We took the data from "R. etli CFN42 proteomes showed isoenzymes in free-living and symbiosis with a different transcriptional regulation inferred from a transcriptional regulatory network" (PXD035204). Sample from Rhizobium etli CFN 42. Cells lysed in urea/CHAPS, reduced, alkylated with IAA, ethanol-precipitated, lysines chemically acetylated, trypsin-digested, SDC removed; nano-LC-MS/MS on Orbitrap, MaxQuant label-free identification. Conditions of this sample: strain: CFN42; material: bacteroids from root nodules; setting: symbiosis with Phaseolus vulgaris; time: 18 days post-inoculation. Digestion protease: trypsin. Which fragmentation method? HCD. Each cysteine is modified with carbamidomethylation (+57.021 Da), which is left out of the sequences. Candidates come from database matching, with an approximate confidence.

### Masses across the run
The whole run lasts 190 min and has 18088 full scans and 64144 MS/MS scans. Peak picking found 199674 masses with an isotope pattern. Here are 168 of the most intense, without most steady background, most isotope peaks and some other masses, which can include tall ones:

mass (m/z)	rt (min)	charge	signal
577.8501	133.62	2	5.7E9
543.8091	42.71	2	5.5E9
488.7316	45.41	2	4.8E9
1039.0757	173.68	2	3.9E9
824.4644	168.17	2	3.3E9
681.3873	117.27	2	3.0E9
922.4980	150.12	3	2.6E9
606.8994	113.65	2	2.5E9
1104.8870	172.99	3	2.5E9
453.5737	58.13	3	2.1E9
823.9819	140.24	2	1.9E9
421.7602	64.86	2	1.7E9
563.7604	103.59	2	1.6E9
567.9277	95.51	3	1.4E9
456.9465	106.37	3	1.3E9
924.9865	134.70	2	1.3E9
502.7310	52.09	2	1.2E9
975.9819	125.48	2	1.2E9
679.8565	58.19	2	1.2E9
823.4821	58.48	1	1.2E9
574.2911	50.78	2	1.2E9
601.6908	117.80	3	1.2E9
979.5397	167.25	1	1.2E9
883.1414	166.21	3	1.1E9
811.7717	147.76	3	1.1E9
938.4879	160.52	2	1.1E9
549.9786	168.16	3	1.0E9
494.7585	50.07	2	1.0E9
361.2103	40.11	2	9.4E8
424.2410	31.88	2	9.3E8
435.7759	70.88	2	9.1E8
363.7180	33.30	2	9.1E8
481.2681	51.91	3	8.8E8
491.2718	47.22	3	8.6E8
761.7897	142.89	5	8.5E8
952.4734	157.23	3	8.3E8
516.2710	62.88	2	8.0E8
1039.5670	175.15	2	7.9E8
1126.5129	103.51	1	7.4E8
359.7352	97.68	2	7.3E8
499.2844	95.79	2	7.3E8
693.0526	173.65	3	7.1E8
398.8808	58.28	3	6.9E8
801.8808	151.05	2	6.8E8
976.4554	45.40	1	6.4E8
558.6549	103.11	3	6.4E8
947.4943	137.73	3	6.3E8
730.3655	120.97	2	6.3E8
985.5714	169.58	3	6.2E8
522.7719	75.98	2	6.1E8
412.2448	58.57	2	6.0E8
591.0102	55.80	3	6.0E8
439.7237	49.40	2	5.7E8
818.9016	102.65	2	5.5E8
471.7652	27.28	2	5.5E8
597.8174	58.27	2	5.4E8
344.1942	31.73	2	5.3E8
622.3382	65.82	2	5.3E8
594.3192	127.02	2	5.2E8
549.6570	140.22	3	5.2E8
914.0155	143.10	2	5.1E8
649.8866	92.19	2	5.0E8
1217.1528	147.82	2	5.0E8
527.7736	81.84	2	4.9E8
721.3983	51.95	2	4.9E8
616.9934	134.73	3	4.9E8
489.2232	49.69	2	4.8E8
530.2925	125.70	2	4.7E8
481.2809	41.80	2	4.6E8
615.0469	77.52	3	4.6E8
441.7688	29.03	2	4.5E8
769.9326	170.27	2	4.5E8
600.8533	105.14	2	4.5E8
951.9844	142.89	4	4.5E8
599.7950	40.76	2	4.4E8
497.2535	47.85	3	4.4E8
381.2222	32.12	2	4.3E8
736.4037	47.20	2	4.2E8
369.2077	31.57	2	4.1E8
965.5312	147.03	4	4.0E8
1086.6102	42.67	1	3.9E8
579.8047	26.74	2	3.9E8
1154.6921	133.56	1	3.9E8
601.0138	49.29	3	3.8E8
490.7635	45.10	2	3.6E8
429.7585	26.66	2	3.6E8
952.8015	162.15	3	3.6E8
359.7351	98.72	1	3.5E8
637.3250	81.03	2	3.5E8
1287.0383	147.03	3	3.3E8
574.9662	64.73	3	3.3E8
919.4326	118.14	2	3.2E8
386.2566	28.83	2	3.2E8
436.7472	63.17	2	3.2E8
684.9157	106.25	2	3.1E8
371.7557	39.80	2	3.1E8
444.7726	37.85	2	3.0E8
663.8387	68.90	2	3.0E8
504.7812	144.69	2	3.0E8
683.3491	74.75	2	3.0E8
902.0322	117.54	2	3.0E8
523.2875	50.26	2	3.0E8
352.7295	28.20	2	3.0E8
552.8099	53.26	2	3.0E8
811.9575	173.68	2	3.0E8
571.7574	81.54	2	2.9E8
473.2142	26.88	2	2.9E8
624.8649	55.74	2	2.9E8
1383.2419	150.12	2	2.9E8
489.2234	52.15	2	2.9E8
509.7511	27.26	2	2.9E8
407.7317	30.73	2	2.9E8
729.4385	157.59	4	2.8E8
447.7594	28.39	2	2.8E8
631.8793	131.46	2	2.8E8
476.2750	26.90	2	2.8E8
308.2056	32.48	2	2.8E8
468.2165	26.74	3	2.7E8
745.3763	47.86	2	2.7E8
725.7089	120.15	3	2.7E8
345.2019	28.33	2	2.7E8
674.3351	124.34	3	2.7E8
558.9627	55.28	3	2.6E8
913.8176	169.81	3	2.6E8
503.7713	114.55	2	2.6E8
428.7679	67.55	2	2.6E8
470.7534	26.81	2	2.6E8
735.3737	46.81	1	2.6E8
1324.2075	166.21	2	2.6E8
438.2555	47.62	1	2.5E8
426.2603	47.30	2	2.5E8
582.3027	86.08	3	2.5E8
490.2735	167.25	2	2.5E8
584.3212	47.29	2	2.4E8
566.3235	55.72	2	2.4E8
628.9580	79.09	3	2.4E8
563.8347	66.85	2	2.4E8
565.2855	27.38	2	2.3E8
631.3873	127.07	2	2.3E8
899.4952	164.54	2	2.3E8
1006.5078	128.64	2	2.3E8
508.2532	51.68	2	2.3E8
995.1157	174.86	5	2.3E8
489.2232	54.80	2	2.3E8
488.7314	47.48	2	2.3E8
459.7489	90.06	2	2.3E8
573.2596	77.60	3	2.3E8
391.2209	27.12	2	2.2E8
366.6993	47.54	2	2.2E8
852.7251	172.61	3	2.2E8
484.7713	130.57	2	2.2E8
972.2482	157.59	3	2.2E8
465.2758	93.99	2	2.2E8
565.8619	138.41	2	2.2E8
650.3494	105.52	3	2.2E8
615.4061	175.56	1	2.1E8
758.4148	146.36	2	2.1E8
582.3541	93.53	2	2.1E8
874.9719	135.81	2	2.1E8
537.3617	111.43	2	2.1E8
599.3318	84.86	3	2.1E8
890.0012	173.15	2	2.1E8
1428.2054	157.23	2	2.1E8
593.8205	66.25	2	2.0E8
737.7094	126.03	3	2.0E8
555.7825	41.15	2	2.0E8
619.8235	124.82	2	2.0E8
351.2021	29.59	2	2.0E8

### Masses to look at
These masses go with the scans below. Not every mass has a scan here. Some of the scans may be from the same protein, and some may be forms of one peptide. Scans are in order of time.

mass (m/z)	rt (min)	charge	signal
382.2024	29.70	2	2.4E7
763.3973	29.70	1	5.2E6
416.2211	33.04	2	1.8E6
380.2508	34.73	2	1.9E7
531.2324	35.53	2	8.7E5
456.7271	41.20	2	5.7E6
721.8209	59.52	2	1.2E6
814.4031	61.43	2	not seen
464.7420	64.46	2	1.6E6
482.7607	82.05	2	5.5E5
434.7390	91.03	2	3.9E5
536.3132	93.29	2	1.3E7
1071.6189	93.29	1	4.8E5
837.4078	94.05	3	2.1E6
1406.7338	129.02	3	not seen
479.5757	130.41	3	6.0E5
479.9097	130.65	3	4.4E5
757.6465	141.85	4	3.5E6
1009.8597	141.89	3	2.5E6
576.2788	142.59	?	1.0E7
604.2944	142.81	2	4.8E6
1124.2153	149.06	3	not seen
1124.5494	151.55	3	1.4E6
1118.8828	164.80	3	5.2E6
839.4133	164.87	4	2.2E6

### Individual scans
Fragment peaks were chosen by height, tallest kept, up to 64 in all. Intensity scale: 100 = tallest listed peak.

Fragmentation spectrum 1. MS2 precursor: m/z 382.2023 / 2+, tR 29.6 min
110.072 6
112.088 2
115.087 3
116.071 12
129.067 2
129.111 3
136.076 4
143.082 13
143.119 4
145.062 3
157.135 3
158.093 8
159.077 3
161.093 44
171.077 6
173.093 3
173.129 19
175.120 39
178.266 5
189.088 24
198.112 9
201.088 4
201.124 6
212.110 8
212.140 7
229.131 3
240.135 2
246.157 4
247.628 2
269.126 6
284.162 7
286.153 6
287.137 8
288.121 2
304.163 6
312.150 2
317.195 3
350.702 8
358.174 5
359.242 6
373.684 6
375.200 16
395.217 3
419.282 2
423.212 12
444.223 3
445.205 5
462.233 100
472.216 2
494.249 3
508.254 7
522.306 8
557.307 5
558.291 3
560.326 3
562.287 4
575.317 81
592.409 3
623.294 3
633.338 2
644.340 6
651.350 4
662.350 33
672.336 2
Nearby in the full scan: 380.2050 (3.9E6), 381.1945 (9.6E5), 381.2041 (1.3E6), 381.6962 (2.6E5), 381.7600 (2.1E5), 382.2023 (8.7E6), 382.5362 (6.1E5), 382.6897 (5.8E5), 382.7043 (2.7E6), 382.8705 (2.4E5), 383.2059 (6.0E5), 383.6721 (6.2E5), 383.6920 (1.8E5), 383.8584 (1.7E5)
Call: TSLSAER, probability 0.99
Assigned peaks:
m/z 112.088: imm R-NH3
m/z 158.093: y1-NH3
m/z 159.077: int SA
m/z 161.093: a2
m/z 171.077: b2-H2O
m/z 173.093: int AE-CO
m/z 173.129: int SL-CO
m/z 175.120: y1
m/z 189.088: b2
m/z 201.088: int AE
m/z 201.124: int SL
m/z 284.162: b3-H2O
m/z 286.153: y2-H2O
m/z 287.137: y2-NH3
m/z 288.121: int SAE
m/z 304.163: y2
m/z 358.174: y3-NH3
m/z 375.200: y3
m/z 444.223: y4-H2O
m/z 445.205: y4-NH3
m/z 462.233: y4
m/z 557.307: y5-H2O
m/z 558.291: y5-NH3
m/z 575.317: y5
m/z 644.340: y6-H2O
m/z 662.350: y6

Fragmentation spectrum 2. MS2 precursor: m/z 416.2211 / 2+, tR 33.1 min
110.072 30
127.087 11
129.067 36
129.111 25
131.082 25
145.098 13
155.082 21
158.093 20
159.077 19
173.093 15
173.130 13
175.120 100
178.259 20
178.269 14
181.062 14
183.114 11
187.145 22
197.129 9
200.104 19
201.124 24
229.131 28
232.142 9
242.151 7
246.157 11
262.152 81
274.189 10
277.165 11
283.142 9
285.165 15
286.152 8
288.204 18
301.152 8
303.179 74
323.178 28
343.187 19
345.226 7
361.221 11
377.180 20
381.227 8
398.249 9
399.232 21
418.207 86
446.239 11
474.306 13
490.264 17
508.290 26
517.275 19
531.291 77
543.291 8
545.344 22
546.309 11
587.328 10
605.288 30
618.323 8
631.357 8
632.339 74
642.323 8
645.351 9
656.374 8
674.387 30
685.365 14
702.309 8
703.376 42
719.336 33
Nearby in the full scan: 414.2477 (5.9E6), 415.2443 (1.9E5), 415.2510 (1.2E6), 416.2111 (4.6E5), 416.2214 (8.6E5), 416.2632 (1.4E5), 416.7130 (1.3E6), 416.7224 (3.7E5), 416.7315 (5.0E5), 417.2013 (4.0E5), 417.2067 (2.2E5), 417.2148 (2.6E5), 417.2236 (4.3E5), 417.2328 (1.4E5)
Call: GAATLDAGR, probability 0.99
Assigned peaks:
m/z 129.067: b2
m/z 145.098: int AT-CO
m/z 155.082: int AT-H2O
m/z 158.093: y1-NH3
m/z 173.093: int AT
m/z 175.120: y1
m/z 200.104: b3
m/z 232.142: y2
m/z 283.142: b4-H2O
m/z 286.152: y3-NH3
m/z 301.152: b4
m/z 303.179: y3
m/z 343.187: y7-H2O(2+)
m/z 418.207: y4
m/z 531.291: y5
m/z 632.339: y6
m/z 685.365: y7-H2O
m/z 703.376: y7

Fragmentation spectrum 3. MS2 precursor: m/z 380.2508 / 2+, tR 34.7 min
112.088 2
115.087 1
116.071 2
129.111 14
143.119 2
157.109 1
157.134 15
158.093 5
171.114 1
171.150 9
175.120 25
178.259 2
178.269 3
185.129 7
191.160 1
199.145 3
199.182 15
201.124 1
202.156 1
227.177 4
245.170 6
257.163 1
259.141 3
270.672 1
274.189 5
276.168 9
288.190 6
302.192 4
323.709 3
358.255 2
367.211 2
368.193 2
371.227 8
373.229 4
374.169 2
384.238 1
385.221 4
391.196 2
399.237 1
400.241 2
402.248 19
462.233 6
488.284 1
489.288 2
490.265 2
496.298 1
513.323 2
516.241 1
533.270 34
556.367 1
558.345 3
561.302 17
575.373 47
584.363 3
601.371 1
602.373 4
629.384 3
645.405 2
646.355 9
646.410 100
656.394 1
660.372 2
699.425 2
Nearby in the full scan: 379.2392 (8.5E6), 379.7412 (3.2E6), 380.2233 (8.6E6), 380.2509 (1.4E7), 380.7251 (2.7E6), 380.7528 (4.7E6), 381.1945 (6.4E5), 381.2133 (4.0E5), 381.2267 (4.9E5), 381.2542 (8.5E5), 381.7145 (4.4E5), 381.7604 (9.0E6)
Call: none found

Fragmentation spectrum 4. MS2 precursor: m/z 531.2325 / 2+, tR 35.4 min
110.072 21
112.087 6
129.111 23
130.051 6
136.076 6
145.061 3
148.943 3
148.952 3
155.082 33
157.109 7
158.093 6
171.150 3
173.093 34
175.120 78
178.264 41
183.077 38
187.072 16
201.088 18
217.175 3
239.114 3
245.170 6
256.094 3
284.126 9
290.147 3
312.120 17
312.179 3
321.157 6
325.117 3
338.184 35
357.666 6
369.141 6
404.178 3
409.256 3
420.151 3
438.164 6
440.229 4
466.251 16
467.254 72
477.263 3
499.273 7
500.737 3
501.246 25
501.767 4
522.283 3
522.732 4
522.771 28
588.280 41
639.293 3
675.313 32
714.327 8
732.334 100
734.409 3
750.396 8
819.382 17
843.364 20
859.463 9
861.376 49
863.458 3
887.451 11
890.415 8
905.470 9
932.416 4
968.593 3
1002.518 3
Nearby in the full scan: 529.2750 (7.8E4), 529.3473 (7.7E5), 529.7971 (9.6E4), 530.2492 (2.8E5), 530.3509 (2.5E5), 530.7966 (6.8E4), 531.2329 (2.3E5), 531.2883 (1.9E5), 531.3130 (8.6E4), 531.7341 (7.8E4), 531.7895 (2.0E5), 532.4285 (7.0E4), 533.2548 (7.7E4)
Call: EAEGSSYYR, probability 0.99
Assigned peaks:
m/z 112.087: imm R-NH3
m/z 136.076: imm Y
m/z 145.061: int GS
m/z 157.109: y1-H2O
m/z 158.093: y1-NH3
m/z 173.093: a2
m/z 175.120: y1
m/z 183.077: b2-H2O
m/z 187.072: int EG
m/z 201.088: b2
m/z 312.120: b3-H2O
m/z 321.157: y2-NH3
m/z 338.184: y2
m/z 357.666: y6-H2O(2+)
m/z 369.141: b4-H2O
m/z 501.246: y3
m/z 588.280: y4
m/z 675.313: y5
m/z 714.327: y6-H2O
m/z 732.334: y6
m/z 843.364: y7-H2O
m/z 861.376: y7
m/z 932.416: y8

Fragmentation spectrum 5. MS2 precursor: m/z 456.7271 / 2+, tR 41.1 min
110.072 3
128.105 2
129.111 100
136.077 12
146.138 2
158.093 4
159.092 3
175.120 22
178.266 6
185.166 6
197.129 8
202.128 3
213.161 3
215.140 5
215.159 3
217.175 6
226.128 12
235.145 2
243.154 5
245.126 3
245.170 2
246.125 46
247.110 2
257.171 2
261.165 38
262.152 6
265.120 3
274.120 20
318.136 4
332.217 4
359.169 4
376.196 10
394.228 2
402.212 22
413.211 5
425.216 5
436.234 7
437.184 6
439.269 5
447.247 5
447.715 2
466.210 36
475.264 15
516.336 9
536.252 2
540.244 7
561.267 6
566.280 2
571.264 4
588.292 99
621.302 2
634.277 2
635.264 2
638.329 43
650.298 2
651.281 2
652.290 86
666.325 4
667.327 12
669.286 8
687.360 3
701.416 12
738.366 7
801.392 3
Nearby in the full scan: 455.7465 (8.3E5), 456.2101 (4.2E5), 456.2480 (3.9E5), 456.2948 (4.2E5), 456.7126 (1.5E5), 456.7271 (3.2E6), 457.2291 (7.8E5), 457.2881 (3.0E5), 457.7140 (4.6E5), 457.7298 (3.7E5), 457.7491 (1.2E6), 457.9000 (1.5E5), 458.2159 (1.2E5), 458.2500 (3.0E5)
Call: unassigned

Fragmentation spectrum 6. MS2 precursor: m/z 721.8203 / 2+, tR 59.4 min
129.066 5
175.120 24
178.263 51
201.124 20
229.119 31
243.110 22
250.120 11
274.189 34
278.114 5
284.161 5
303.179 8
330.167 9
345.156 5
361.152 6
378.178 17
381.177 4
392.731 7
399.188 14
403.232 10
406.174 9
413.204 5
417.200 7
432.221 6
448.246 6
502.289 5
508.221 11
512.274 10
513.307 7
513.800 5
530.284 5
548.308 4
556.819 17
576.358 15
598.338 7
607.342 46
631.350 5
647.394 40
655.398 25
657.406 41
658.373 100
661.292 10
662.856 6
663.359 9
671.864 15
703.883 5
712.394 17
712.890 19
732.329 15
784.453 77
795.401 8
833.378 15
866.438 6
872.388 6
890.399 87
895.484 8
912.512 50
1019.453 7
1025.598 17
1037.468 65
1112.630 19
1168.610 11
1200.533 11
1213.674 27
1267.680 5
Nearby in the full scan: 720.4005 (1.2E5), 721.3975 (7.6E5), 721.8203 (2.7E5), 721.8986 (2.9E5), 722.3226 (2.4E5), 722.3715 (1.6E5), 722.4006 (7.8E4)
Call: GANYFGTANDEQR, probability 0.99
Assigned peaks:
m/z 129.066: b2
m/z 175.120: y1
m/z 243.110: b3
m/z 303.179: y2
m/z 378.178: a4
m/z 406.174: b4
m/z 432.221: y3
m/z 661.292: y5
m/z 732.329: y6
m/z 833.378: y7
m/z 872.388: y8-H2O
m/z 890.399: y8
m/z 1019.453: y9-H2O
m/z 1037.468: y9
m/z 1200.533: y10

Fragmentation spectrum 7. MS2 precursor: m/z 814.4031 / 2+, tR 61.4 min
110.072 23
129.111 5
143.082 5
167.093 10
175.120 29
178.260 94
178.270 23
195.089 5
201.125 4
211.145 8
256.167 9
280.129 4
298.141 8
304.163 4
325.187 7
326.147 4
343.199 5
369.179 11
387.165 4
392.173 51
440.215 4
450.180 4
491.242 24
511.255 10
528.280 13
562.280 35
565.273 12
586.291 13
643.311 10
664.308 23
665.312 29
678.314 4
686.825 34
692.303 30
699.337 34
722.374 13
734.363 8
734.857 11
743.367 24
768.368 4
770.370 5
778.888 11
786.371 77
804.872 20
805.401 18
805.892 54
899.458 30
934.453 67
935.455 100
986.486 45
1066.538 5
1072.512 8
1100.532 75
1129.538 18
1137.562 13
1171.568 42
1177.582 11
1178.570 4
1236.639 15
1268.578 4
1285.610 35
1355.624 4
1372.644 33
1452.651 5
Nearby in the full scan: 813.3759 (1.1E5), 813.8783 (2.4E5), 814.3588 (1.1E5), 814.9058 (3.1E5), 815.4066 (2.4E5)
Call: AALSNANSISHAVGCR, probability 0.99
Assigned peaks:
m/z 110.072: imm H
m/z 143.082: b2
m/z 175.120: y1
m/z 201.125: int LS
m/z 256.167: b3
m/z 325.187: b4-H2O
m/z 343.199: b4
m/z 387.165: int SNAN
m/z 392.173: y3
m/z 440.215: b5-NH3
m/z 491.242: y4
m/z 511.255: b6-NH3
m/z 528.280: b6
m/z 562.280: y5
m/z 586.291: y11(2+)
m/z 643.311: y12(2+)
m/z 678.314: y13-NH3(2+)
m/z 686.825: y13(2+)
m/z 699.337: y6
m/z 734.363: y14-H2O(2+)
m/z 734.857: y14-NH3(2+)
m/z 743.367: y14(2+)
m/z 770.370: y15-NH3(2+)
m/z 778.888: y15(2+)
m/z 786.371: y7
m/z 805.401: parent-H2O(2+)
m/z 805.892: parent-NH3(2+)
m/z 899.458: y8
m/z 986.486: y9
m/z 1066.538: b11
m/z 1100.532: y10
m/z 1137.562: b12
m/z 1171.568: y11
m/z 1236.639: b13
m/z 1268.578: y12-NH3
m/z 1285.610: y12
m/z 1355.624: y13-NH3
m/z 1372.644: y13

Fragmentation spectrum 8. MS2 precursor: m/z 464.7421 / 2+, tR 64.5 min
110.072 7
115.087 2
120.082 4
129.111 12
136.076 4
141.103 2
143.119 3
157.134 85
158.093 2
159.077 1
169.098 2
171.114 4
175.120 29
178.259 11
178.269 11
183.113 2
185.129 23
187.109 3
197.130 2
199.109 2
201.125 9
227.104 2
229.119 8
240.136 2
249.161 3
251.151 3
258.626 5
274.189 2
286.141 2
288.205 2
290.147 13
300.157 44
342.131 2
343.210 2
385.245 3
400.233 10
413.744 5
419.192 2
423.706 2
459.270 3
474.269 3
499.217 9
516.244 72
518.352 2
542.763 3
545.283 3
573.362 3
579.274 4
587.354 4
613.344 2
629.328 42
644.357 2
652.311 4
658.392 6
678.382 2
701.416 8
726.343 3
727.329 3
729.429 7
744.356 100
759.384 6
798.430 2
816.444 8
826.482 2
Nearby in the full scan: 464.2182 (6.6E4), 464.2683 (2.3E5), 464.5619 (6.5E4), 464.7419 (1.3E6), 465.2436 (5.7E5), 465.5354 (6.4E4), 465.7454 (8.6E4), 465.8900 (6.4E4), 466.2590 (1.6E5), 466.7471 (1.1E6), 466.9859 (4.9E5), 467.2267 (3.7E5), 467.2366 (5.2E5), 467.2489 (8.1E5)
Call: AIDLPEDR, probability 0.99
Assigned peaks:
m/z 157.134: a2
m/z 158.093: y1-NH3
m/z 175.120: y1
m/z 185.129: b2
m/z 199.109: int PE-CO
m/z 201.125: int ID-CO
m/z 227.104: int PE
m/z 229.119: int ID
m/z 258.626: y4(2+)
m/z 290.147: y2
m/z 300.157: b3
m/z 342.131: int PED
m/z 419.192: y3
m/z 499.217: y4-NH3
m/z 516.244: y4
m/z 629.328: y5
m/z 726.343: y6-H2O
m/z 727.329: y6-NH3
m/z 744.356: y6

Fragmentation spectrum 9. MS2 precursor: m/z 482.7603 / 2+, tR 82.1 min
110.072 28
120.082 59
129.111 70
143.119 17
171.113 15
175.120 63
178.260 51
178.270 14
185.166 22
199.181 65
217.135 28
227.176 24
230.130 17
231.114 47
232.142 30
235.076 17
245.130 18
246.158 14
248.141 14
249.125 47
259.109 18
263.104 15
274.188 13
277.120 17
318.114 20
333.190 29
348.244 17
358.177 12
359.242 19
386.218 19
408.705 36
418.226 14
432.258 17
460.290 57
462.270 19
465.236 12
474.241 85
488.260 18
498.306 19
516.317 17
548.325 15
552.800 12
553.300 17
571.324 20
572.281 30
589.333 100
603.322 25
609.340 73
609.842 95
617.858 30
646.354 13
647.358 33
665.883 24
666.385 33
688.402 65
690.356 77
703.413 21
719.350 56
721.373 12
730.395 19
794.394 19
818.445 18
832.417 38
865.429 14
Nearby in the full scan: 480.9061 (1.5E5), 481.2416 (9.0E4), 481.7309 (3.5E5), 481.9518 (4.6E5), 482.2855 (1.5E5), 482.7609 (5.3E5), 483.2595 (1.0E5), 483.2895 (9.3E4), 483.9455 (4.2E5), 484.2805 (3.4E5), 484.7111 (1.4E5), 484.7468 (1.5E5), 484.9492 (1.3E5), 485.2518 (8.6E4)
Call: EFVETLAR, probability 0.99
Assigned peaks:
m/z 120.082: imm F
m/z 175.120: y1
m/z 246.158: y2
m/z 249.125: a2
m/z 259.109: b2-H2O
m/z 277.120: b2
m/z 358.177: b3-H2O
m/z 359.242: y3
m/z 460.290: y4
m/z 571.324: y5-H2O
m/z 589.333: y5
m/z 688.402: y6
m/z 818.445: y7-NH3

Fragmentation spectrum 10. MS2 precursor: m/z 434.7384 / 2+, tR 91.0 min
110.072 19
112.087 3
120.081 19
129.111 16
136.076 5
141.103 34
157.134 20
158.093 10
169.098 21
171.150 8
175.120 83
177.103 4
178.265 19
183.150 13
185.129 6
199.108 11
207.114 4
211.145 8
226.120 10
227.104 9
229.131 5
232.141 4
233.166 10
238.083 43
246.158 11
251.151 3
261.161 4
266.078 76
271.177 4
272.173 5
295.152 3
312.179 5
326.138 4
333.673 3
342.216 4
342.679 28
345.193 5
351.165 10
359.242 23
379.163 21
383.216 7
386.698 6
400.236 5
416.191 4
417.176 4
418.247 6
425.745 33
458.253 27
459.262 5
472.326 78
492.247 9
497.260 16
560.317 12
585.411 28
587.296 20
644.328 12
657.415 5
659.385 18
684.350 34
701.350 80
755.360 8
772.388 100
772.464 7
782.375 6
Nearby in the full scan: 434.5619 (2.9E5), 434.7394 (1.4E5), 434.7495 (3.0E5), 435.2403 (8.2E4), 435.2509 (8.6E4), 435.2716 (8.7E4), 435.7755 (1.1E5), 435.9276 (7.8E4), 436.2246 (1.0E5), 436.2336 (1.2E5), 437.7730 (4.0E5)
Call: ALPEWPR, probability 0.85
Assigned peaks:
m/z 112.087: imm R-NH3
m/z 157.134: a2
m/z 158.093: y1-NH3
m/z 175.120: y1
m/z 185.129: b2
m/z 272.173: y2
m/z 333.673: y5-H2O(2+)
m/z 342.679: y5(2+)
m/z 458.253: y3
m/z 587.296: y4
m/z 684.350: y5

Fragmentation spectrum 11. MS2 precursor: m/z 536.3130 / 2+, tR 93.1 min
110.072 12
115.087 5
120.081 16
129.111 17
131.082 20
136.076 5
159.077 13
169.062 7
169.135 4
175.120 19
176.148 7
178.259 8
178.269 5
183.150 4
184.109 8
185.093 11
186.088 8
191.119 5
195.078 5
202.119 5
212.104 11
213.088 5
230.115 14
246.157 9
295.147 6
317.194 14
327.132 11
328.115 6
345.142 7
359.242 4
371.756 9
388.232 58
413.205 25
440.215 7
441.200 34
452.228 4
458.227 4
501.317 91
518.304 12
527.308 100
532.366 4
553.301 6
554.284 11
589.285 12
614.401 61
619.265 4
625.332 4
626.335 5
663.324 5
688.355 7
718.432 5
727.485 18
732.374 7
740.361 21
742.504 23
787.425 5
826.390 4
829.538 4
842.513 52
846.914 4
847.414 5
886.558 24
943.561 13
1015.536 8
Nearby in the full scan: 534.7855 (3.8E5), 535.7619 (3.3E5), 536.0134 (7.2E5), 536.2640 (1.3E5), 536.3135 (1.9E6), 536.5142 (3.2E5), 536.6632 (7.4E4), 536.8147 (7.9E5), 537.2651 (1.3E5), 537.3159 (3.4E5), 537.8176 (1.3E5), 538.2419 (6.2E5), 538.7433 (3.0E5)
Call: QTDLLIAAAR, probability 0.99
Assigned peaks:
m/z 175.120: y1
m/z 202.119: a2
m/z 212.104: b2-H2O
m/z 213.088: b2-NH3
m/z 230.115: b2
m/z 246.157: y2
m/z 317.194: y3
m/z 327.132: b3-H2O
m/z 328.115: b3-NH3
m/z 345.142: b3
m/z 388.232: y4
m/z 440.215: b4-H2O
m/z 441.200: b4-NH3
m/z 458.227: b4
m/z 501.317: y5
m/z 527.308: parent-H2O(2+)
m/z 553.301: b5-H2O
m/z 554.284: b5-NH3
m/z 614.401: y6
m/z 727.485: y7
m/z 842.513: y8
m/z 943.561: y9
Likely interfering peptide: SAAAFDNPDHVDIVVHNYR (4+), giving b2 159.077, y3 452.228, y4 589.285, y5 688.355, y6 787.425, y8 1015.536

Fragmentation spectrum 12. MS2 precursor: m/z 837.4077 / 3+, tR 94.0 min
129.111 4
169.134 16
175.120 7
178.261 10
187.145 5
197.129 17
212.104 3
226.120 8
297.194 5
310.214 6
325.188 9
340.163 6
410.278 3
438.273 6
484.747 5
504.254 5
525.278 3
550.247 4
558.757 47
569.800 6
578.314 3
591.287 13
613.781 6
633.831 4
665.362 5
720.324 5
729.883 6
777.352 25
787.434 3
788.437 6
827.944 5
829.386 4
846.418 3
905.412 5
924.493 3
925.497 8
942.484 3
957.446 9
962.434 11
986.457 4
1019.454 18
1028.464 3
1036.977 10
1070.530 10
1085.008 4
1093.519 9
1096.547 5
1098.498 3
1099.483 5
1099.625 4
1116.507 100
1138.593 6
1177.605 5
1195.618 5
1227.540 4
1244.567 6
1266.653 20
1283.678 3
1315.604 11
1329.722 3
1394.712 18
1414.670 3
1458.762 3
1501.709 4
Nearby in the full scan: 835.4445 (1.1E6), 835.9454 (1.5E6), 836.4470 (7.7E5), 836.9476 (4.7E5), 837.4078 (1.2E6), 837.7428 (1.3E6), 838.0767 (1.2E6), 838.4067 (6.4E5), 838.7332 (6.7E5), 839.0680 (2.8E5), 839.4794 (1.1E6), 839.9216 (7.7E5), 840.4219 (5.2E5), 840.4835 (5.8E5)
Call: GAPVIFDATHSVAQPGGQGESSGGQR, probability 0.99
Assigned peaks:
m/z 169.134: int PV-CO
m/z 175.120: y1
m/z 197.129: int PV
m/z 212.104: int PGG
m/z 226.120: b3
m/z 297.194: a4
m/z 310.214: int PVI
m/z 325.188: b4
m/z 340.163: int QPGG
m/z 410.278: a5
m/z 438.273: b5
m/z 504.254: y5
m/z 550.247: y12-NH3(2+)
m/z 558.757: y12(2+)
m/z 591.287: y6
m/z 613.781: y13-H2O(2+)
m/z 633.831: b13(2+)
m/z 720.324: y7
m/z 777.352: y8
m/z 905.412: y9
m/z 962.434: y10
m/z 1019.454: y11
m/z 1028.464: y21-NH3(2+)
m/z 1036.977: y21(2+)
m/z 1085.008: y22-NH3(2+)
m/z 1093.519: y22(2+)
m/z 1096.547: b11
m/z 1098.498: y12-H2O
m/z 1099.483: y12-NH3
m/z 1116.507: y12
m/z 1177.605: b12-H2O
m/z 1195.618: b12
m/z 1227.540: y13-NH3
m/z 1244.567: y13
m/z 1266.653: b13
m/z 1315.604: y14
m/z 1394.712: b14
m/z 1414.670: y15
m/z 1501.709: y16

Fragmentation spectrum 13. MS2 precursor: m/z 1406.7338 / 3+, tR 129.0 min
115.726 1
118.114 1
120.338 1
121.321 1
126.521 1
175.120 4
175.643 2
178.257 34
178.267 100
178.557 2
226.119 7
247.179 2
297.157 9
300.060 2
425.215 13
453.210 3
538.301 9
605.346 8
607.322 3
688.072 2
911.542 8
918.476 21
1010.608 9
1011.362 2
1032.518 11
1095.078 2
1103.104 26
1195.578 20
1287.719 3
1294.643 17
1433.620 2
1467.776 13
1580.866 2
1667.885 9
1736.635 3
Call: no reliable match

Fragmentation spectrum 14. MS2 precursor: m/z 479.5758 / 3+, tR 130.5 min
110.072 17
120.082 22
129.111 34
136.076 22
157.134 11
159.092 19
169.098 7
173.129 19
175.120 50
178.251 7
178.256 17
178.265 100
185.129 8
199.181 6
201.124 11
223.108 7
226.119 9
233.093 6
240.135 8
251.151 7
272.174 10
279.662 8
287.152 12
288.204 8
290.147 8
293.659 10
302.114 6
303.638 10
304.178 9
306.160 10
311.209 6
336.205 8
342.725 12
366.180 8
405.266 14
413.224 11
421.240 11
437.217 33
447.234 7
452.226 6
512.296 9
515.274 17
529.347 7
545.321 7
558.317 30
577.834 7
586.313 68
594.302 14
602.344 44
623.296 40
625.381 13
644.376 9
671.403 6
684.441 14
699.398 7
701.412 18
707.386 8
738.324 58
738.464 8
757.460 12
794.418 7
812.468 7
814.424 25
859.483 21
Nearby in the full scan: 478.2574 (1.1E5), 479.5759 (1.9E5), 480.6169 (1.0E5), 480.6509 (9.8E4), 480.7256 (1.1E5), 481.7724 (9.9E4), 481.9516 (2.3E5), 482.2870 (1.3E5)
Call: FRPNALDWFDR, probability 0.99
Assigned peaks:
m/z 120.082: imm F
m/z 159.092: imm W
m/z 175.120: y1
m/z 287.152: b2-NH3
m/z 290.147: y2
m/z 293.659: b5(2+)
m/z 303.638: y4-NH3(2+)
m/z 304.178: b2
m/z 437.217: y3
m/z 515.274: b4
m/z 558.317: a5
m/z 586.313: b5
m/z 623.296: y4
m/z 671.403: a6
m/z 699.398: b6
m/z 738.324: y5
m/z 814.424: b7

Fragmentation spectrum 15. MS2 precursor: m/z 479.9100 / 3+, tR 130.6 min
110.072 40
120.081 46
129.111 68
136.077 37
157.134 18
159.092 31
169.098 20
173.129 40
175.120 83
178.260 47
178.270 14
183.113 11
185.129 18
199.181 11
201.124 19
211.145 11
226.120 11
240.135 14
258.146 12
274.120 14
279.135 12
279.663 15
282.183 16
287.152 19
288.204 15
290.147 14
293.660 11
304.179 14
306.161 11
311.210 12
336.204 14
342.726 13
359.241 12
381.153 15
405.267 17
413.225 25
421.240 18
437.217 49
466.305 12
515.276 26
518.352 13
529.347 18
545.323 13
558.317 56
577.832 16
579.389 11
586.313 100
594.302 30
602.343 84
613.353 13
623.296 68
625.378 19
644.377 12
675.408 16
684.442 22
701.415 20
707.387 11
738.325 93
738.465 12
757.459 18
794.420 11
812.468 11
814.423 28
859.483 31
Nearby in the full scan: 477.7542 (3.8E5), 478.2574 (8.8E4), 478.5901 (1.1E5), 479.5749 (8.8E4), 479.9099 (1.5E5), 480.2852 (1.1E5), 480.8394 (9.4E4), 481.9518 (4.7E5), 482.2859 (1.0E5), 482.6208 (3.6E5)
Call: FRPNALDWFDR as its M+1 isotope, probability 0.99
Assigned peaks:
m/z 120.081: imm F
m/z 159.092: imm W
m/z 175.120: y1
m/z 287.152: b2-NH3
m/z 290.147: y2
m/z 293.660: b5(2+)
m/z 304.179: b2
m/z 437.217: y3
m/z 515.276: b4
m/z 558.317: a5
m/z 586.313: b5
m/z 623.296: y4
m/z 738.325: y5
m/z 814.423: b7

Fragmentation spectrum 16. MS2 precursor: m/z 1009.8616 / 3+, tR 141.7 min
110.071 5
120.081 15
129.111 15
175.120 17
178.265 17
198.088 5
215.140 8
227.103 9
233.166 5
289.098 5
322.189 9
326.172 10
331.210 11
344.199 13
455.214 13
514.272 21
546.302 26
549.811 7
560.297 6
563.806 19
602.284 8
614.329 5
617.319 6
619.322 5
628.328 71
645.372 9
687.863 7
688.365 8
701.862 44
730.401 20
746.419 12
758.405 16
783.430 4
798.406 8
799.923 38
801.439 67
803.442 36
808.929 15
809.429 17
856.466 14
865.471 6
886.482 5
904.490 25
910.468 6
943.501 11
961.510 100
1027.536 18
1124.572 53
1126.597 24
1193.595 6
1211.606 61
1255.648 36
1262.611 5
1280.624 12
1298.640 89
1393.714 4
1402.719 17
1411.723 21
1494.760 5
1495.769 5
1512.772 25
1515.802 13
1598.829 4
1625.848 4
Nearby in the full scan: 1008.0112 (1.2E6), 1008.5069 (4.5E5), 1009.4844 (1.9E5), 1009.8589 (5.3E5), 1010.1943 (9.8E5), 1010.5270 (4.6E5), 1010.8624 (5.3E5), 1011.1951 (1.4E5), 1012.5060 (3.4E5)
Call: ALHHTGLAPEVEFITLSSYGTGTVSQGVR, probability 0.99
Assigned peaks:
m/z 110.071: imm H
m/z 120.081: imm F
m/z 175.120: y1
m/z 215.140: int IT
m/z 227.103: int PE
m/z 322.189: b3
m/z 326.172: int PEV
m/z 331.210: y3
m/z 455.214: int PEVE
m/z 514.272: b10(2+)
m/z 546.302: y5
m/z 560.297: b5
m/z 563.806: b11(2+)
m/z 602.284: int PEVEF
m/z 617.319: b6
m/z 619.322: b12-H2O(2+)
m/z 628.328: b12(2+)
m/z 645.372: y6
m/z 701.862: b13(2+)
m/z 730.401: b7
m/z 746.419: y7
m/z 758.405: b14(2+)
m/z 783.430: b8-H2O
m/z 799.923: b15-H2O(2+)
m/z 801.439: b8
m/z 803.442: y8
m/z 808.929: b15(2+)
m/z 809.429: b15(2+) M+1
m/z 856.466: b16-H2O(2+)
m/z 865.471: b16(2+)
m/z 886.482: y9-H2O
m/z 904.490: y9
m/z 943.501: y10-H2O
m/z 961.510: y10
m/z 1027.536: b10
m/z 1124.572: y11
m/z 1126.597: b11
m/z 1193.595: y12-H2O
m/z 1211.606: y12
m/z 1255.648: b12
m/z 1280.624: y13-H2O
m/z 1298.640: y13
m/z 1393.714: y14-H2O
m/z 1402.719: b13
m/z 1411.723: y14
m/z 1494.760: y15-H2O
m/z 1495.769: y15-H2O M+1
m/z 1512.772: y15
m/z 1515.802: b14
m/z 1598.829: b15-H2O
m/z 1625.848: y16

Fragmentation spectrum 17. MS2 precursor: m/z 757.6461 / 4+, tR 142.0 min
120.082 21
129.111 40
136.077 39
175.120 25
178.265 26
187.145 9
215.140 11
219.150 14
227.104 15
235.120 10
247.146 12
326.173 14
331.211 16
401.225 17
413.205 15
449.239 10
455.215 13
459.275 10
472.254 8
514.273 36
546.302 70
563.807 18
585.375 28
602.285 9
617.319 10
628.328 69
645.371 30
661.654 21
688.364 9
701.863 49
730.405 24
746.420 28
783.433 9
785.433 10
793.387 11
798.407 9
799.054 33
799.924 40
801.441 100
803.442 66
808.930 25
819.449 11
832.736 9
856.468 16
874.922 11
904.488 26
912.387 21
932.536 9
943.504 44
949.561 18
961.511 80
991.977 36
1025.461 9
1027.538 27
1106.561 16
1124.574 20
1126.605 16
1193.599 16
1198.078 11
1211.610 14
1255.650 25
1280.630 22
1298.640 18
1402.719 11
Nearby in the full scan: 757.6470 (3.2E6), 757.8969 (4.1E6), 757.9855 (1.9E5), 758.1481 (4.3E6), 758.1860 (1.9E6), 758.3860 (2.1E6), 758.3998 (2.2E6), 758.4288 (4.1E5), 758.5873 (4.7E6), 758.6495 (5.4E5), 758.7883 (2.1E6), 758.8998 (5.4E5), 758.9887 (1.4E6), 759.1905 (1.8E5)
Same neutral mass as scan 16, at another charge and at about the same time. Shared peaks include scan 16's y6, y7, y8, y9, y10, y11, y12 and y13.
Call: ALHHTGLAPEVEFITLSSYGTGTVSQGVR, probability 0.99
Assigned peaks:
m/z 120.082: imm F
m/z 136.077: imm Y
m/z 175.120: y1
m/z 187.145: int IT-CO
m/z 215.140: int IT
m/z 227.104: int PE
m/z 326.173: int PEV
m/z 331.211: y3
m/z 401.225: b8(2+)
m/z 455.215: int PEVE
m/z 472.254: y10-H2O(2+)
m/z 514.273: b10(2+)
m/z 546.302: y5
m/z 563.807: b11(2+)
m/z 602.285: int PEVEF
m/z 617.319: b6
m/z 628.328: b12(2+)
m/z 645.371: y6
m/z 701.863: b13(2+)
m/z 730.405: b7
m/z 746.420: y7
m/z 783.433: b8-H2O
m/z 785.433: y8-H2O
m/z 799.924: b15-H2O(2+)
m/z 801.441: b8
m/z 803.442: y8
m/z 808.930: b15(2+)
m/z 856.468: b16-H2O(2+)
m/z 904.488: y9
m/z 943.504: y10-H2O
m/z 961.511: y10
m/z 1027.538: b10
m/z 1106.561: y11-H2O
m/z 1124.574: y11
m/z 1126.605: b11
m/z 1193.599: y12-H2O
m/z 1211.610: y12
m/z 1255.650: b12
m/z 1280.630: y13-H2O
m/z 1298.640: y13
m/z 1402.719: b13

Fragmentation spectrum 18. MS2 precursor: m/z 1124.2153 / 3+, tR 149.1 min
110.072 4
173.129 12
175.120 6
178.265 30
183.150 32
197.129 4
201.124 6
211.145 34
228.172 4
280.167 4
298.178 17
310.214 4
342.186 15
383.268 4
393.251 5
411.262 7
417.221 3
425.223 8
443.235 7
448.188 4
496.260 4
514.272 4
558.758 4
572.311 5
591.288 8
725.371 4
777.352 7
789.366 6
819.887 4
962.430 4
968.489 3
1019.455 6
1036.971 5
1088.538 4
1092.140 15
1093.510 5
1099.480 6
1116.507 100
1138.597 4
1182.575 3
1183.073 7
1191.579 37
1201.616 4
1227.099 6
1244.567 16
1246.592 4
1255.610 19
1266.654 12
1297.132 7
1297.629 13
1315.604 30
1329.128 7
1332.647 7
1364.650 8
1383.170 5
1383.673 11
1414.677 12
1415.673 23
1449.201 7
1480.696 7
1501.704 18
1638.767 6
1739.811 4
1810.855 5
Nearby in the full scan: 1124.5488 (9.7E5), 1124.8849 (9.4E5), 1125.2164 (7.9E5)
Relative to scan 12, this peptide measures about 860.42 Da heavier. Recurring here: scan 12's y12, y12(2+), y13, y14, y15, y16, y21(2+) and y22(2+).
Call: SLPIMTAM[Oxidation]GAPVIFDATHSVAQPGGQGESSGGQR, probability 0.99
Assigned peaks:
m/z 110.072: imm H
m/z 173.129: a2
m/z 175.120: y1
m/z 183.150: int LP-CO
m/z 197.129: int PV
m/z 201.124: b2
m/z 211.145: int LP
m/z 280.167: b3-H2O
m/z 298.178: b3
m/z 310.214: int PVI
m/z 342.186: int PIM
m/z 383.268: a4
m/z 393.251: b4-H2O
m/z 411.262: b4
m/z 417.221: y4
m/z 443.235: int PIMT
m/z 514.272: int PIMTA
m/z 558.758: y12(2+)
m/z 572.311: int PVIFD
m/z 591.288: y6
m/z 777.352: y8
m/z 819.887: y17(2+)
m/z 962.430: y10
m/z 1019.455: y11
m/z 1036.971: y21(2+)
m/z 1093.510: y22(2+)
m/z 1099.480: y12-NH3
m/z 1116.507: y12
m/z 1182.575: y24-H2O(2+)
m/z 1183.073: y24-NH3(2+)
m/z 1191.579: y24(2+)
m/z 1227.099: y25(2+)
m/z 1244.567: y13
m/z 1255.610: y26(2+)
m/z 1297.132: y27-CH4SO(2+)
m/z 1297.629: y27-CH4SO(2+) M+1
m/z 1315.604: y14
m/z 1329.128: y27(2+)
m/z 1332.647: y28-CH4SO(2+)
m/z 1364.650: y28(2+)
m/z 1414.677: y15
m/z 1480.696: y30(2+)
m/z 1501.704: y16
m/z 1638.767: y17
m/z 1739.811: y18
m/z 1810.855: y19

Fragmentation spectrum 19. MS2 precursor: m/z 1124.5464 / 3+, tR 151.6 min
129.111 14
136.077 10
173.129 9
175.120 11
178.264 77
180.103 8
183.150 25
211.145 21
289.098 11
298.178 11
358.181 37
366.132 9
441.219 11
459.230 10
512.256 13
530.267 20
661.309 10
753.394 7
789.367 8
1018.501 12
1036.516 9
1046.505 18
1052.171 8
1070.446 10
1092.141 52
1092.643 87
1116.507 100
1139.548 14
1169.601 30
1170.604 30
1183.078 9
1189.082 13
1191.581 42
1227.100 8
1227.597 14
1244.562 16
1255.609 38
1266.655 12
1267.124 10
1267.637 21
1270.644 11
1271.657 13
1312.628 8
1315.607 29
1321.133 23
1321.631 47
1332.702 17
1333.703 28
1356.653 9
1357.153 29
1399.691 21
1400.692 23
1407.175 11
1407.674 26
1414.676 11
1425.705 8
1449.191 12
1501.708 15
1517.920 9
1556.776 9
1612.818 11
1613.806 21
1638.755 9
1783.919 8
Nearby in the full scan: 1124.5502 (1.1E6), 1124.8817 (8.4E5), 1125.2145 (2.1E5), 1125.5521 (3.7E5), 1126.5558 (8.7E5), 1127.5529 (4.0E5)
Call: SLPIM[Oxidation]TAMGAPVIFDATHSVAQPGGQGESSGGQR as its M+1 isotope, probability 0.90
Assigned peaks:
m/z 173.129: a2
m/z 175.120: y1
m/z 298.178: b3
m/z 358.181: int PIM[Oxidation]
m/z 459.230: int PIM[Oxidation]T
m/z 530.267: int PIM[Oxidation]TA
m/z 661.309: int PIM[Oxidation]TAM
m/z 1116.507: y12
m/z 1183.078: y24-NH3(2+)
m/z 1191.581: y24(2+)
m/z 1227.100: y25(2+)
m/z 1227.597: y25(2+) M+1
m/z 1244.562: y13
m/z 1255.609: y26(2+)
m/z 1312.628: y27-NH3(2+)
m/z 1315.607: y14
m/z 1321.133: y27(2+)
m/z 1321.631: y27(2+) M+1
m/z 1356.653: y28(2+)
m/z 1357.153: y28(2+) M+1
m/z 1407.175: y29(2+)
m/z 1407.674: y29(2+) M+1
m/z 1414.676: y15
m/z 1501.708: y16
m/z 1613.806: b16-H2O
m/z 1638.755: y17

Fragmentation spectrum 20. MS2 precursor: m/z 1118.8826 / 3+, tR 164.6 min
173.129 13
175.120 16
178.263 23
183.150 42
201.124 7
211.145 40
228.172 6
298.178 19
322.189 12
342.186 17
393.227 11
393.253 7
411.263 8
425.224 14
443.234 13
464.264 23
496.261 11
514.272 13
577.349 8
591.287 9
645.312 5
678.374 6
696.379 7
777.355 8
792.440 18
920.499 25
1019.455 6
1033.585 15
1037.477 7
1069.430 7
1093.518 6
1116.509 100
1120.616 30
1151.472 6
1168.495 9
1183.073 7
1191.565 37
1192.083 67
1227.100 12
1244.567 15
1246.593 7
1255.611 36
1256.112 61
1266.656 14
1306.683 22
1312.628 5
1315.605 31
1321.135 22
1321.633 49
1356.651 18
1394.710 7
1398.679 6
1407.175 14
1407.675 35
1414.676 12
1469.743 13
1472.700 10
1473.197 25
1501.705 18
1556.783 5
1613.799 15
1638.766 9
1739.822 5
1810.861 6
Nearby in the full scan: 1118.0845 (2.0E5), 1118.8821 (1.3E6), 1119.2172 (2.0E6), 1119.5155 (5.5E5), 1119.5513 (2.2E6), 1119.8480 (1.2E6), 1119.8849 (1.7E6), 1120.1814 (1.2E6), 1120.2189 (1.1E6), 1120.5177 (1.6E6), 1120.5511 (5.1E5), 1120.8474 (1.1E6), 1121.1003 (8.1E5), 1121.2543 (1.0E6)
Against scan 18, this peptide measures about 16.00 Da lighter. Shared peaks include that scan's y15, y16, y17, y18, y19, y22(2+), y25(2+) and y26(2+). Moved by the same mass, divided by the ion's charge: that scan's y27(2+) to 1321.135, y28(2+) to 1356.651, y30(2+) to 1472.700.
Call: SLPIMTAMGAPVIFDATHSVAQPGGQGESSGGQR, probability 0.99
Assigned peaks:
m/z 173.129: a2
m/z 175.120: y1
m/z 183.150: int LP-CO
m/z 201.124: b2
m/z 211.145: int LP
m/z 298.178: b3
m/z 342.186: int PIM
m/z 393.253: b4-H2O
m/z 411.263: b4
m/z 443.234: int PIMT
m/z 514.272: int PIMTA
m/z 591.287: y6
m/z 645.312: int PIMTAM
m/z 696.379: b7-H2O
m/z 777.355: y8
m/z 1019.455: y11
m/z 1093.518: y22(2+)
m/z 1116.509: y12
m/z 1183.073: y24-NH3(2+)
m/z 1227.100: y25(2+)
m/z 1244.567: y13
m/z 1255.611: y26(2+)
m/z 1256.112: y26(2+) M+1
m/z 1312.628: y27-NH3(2+)
m/z 1315.605: y14
m/z 1321.135: y27(2+)
m/z 1321.633: y27(2+) M+1
m/z 1356.651: y28(2+)
m/z 1407.175: y29(2+)
m/z 1407.675: y29(2+) M+1
m/z 1414.676: y15
m/z 1472.700: y30(2+)
m/z 1473.197: y30(2+) M+1
m/z 1501.705: y16
m/z 1638.766: y17
m/z 1739.822: y18
m/z 1810.861: y19

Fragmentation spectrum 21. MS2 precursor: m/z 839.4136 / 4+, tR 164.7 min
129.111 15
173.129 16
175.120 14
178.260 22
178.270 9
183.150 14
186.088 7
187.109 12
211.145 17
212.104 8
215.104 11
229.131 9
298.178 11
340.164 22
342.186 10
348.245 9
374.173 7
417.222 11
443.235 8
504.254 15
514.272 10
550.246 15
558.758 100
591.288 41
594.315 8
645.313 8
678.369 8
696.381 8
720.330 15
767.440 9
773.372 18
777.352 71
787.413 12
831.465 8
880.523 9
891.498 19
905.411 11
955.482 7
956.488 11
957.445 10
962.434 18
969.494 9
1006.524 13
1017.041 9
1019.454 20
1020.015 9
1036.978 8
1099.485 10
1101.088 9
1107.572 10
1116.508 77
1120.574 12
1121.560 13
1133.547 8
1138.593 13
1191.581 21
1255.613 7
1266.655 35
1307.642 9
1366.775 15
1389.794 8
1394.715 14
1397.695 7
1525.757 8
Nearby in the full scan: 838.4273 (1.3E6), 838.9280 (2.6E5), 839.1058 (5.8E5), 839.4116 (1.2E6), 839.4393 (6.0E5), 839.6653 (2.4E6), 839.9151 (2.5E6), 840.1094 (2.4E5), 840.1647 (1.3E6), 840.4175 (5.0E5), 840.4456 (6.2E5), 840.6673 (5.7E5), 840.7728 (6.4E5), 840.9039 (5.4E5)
The same neutral mass as scan 20, at another charge and at about the same time. Shared peaks include that scan's b3, y1, y6, y8, y11, y12 and y26(2+).
Call: SLPIMTAMGAPVIFDATHSVAQPGGQGESSGGQR, probability 0.90
Assigned peaks:
m/z 173.129: a2
m/z 175.120: y1
m/z 183.150: int LP-CO
m/z 186.088: int GQ
m/z 187.109: int SV
m/z 211.145: int LP
m/z 212.104: int PGG
m/z 298.178: b3
m/z 340.164: int QPGG
m/z 342.186: int PIM
m/z 417.222: y4
m/z 443.235: int PIMT
m/z 504.254: y5
m/z 514.272: int PIMTA
m/z 550.246: y12-NH3(2+)
m/z 558.758: y12(2+)
m/z 591.288: y6
m/z 645.313: int PIMTAM
m/z 696.381: b7-H2O
m/z 720.330: y7
m/z 777.352: y8
m/z 905.411: y9
m/z 955.482: b10-H2O
m/z 962.434: y10
m/z 1019.454: y11
m/z 1036.978: y21(2+)
m/z 1099.485: y12-NH3
m/z 1116.508: y12
m/z 1191.581: y24(2+)
m/z 1255.613: y26(2+)

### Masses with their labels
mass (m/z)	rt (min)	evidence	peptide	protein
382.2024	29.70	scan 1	TSLSAER	kdsA
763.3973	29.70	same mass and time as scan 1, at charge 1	TSLSAER	kdsA
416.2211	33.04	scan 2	GAATLDAGR	bglSf
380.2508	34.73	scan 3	unlabelled	-
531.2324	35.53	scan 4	EAEGSSYYR	Hypothetical conserved protein (Q2K6M5)
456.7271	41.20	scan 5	unlabelled	-
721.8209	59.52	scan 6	GANYFGTANDEQR	bglSf
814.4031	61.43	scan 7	AALSNANSISHAVGCR	bglSf
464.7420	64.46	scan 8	AIDLPEDR	bglSf
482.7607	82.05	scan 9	EFVETLAR	kdsA
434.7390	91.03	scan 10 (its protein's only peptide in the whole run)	ALPEWPR	Acetyltransferase protein (Q2KD67) (rests on one peptide)
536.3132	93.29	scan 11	QTDLLIAAAR	kdsA
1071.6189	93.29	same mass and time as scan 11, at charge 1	QTDLLIAAAR	kdsA
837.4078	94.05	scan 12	GAPVIFDATHSVAQPGGQGESSGGQR	kdsA
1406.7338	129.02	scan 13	unlabelled	-
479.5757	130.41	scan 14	FRPNALDWFDR	Hypothetical conserved protein (Q2K6M5)
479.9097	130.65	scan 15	FRPNALDWFDR as its M+1 isotope	Hypothetical conserved protein (Q2K6M5)
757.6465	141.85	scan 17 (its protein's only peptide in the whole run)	ALHHTGLAPEVEFITLSSYGTGTVSQGVR	hpt (rests on one peptide)
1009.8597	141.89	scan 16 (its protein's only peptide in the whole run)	ALHHTGLAPEVEFITLSSYGTGTVSQGVR	hpt (rests on one peptide)
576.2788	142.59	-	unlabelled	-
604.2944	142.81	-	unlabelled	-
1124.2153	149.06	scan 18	SLPIMTAM[Oxidation]GAPVIFDATHSVAQPGGQGESSGGQR	kdsA
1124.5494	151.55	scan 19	SLPIM[Oxidation]TAMGAPVIFDATHSVAQPGGQGESSGGQR as its M+1 isotope	kdsA
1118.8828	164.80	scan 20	SLPIMTAMGAPVIFDATHSVAQPGGQGESSGGQR	kdsA
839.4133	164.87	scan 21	SLPIMTAMGAPVIFDATHSVAQPGGQGESSGGQR	kdsA

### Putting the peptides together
- Scans 1, 9, 11, 12, 18, 19, 20 and 21: 5 peptides of 2-dehydro-3-deoxyphosphooctonate aldolase (kdsA, Q2K8X0). These scans cover residues 71-77, 128-137 and 190-231 of its 281 residues.
- Scans 2, 6, 7 and 8: 4 peptides of Beta-D-glucoside glucohydrolase (bglSf, Q2JYH3). These scans cover residues 293-300, 364-379 and 476-497 of its 821 residues.
- Scans 4, 14 and 15: 2 peptides of Hypothetical conserved protein (RHE_CH02741, Q2K6M5). These scans cover residues 162-170 and 235-245 of its 324 residues.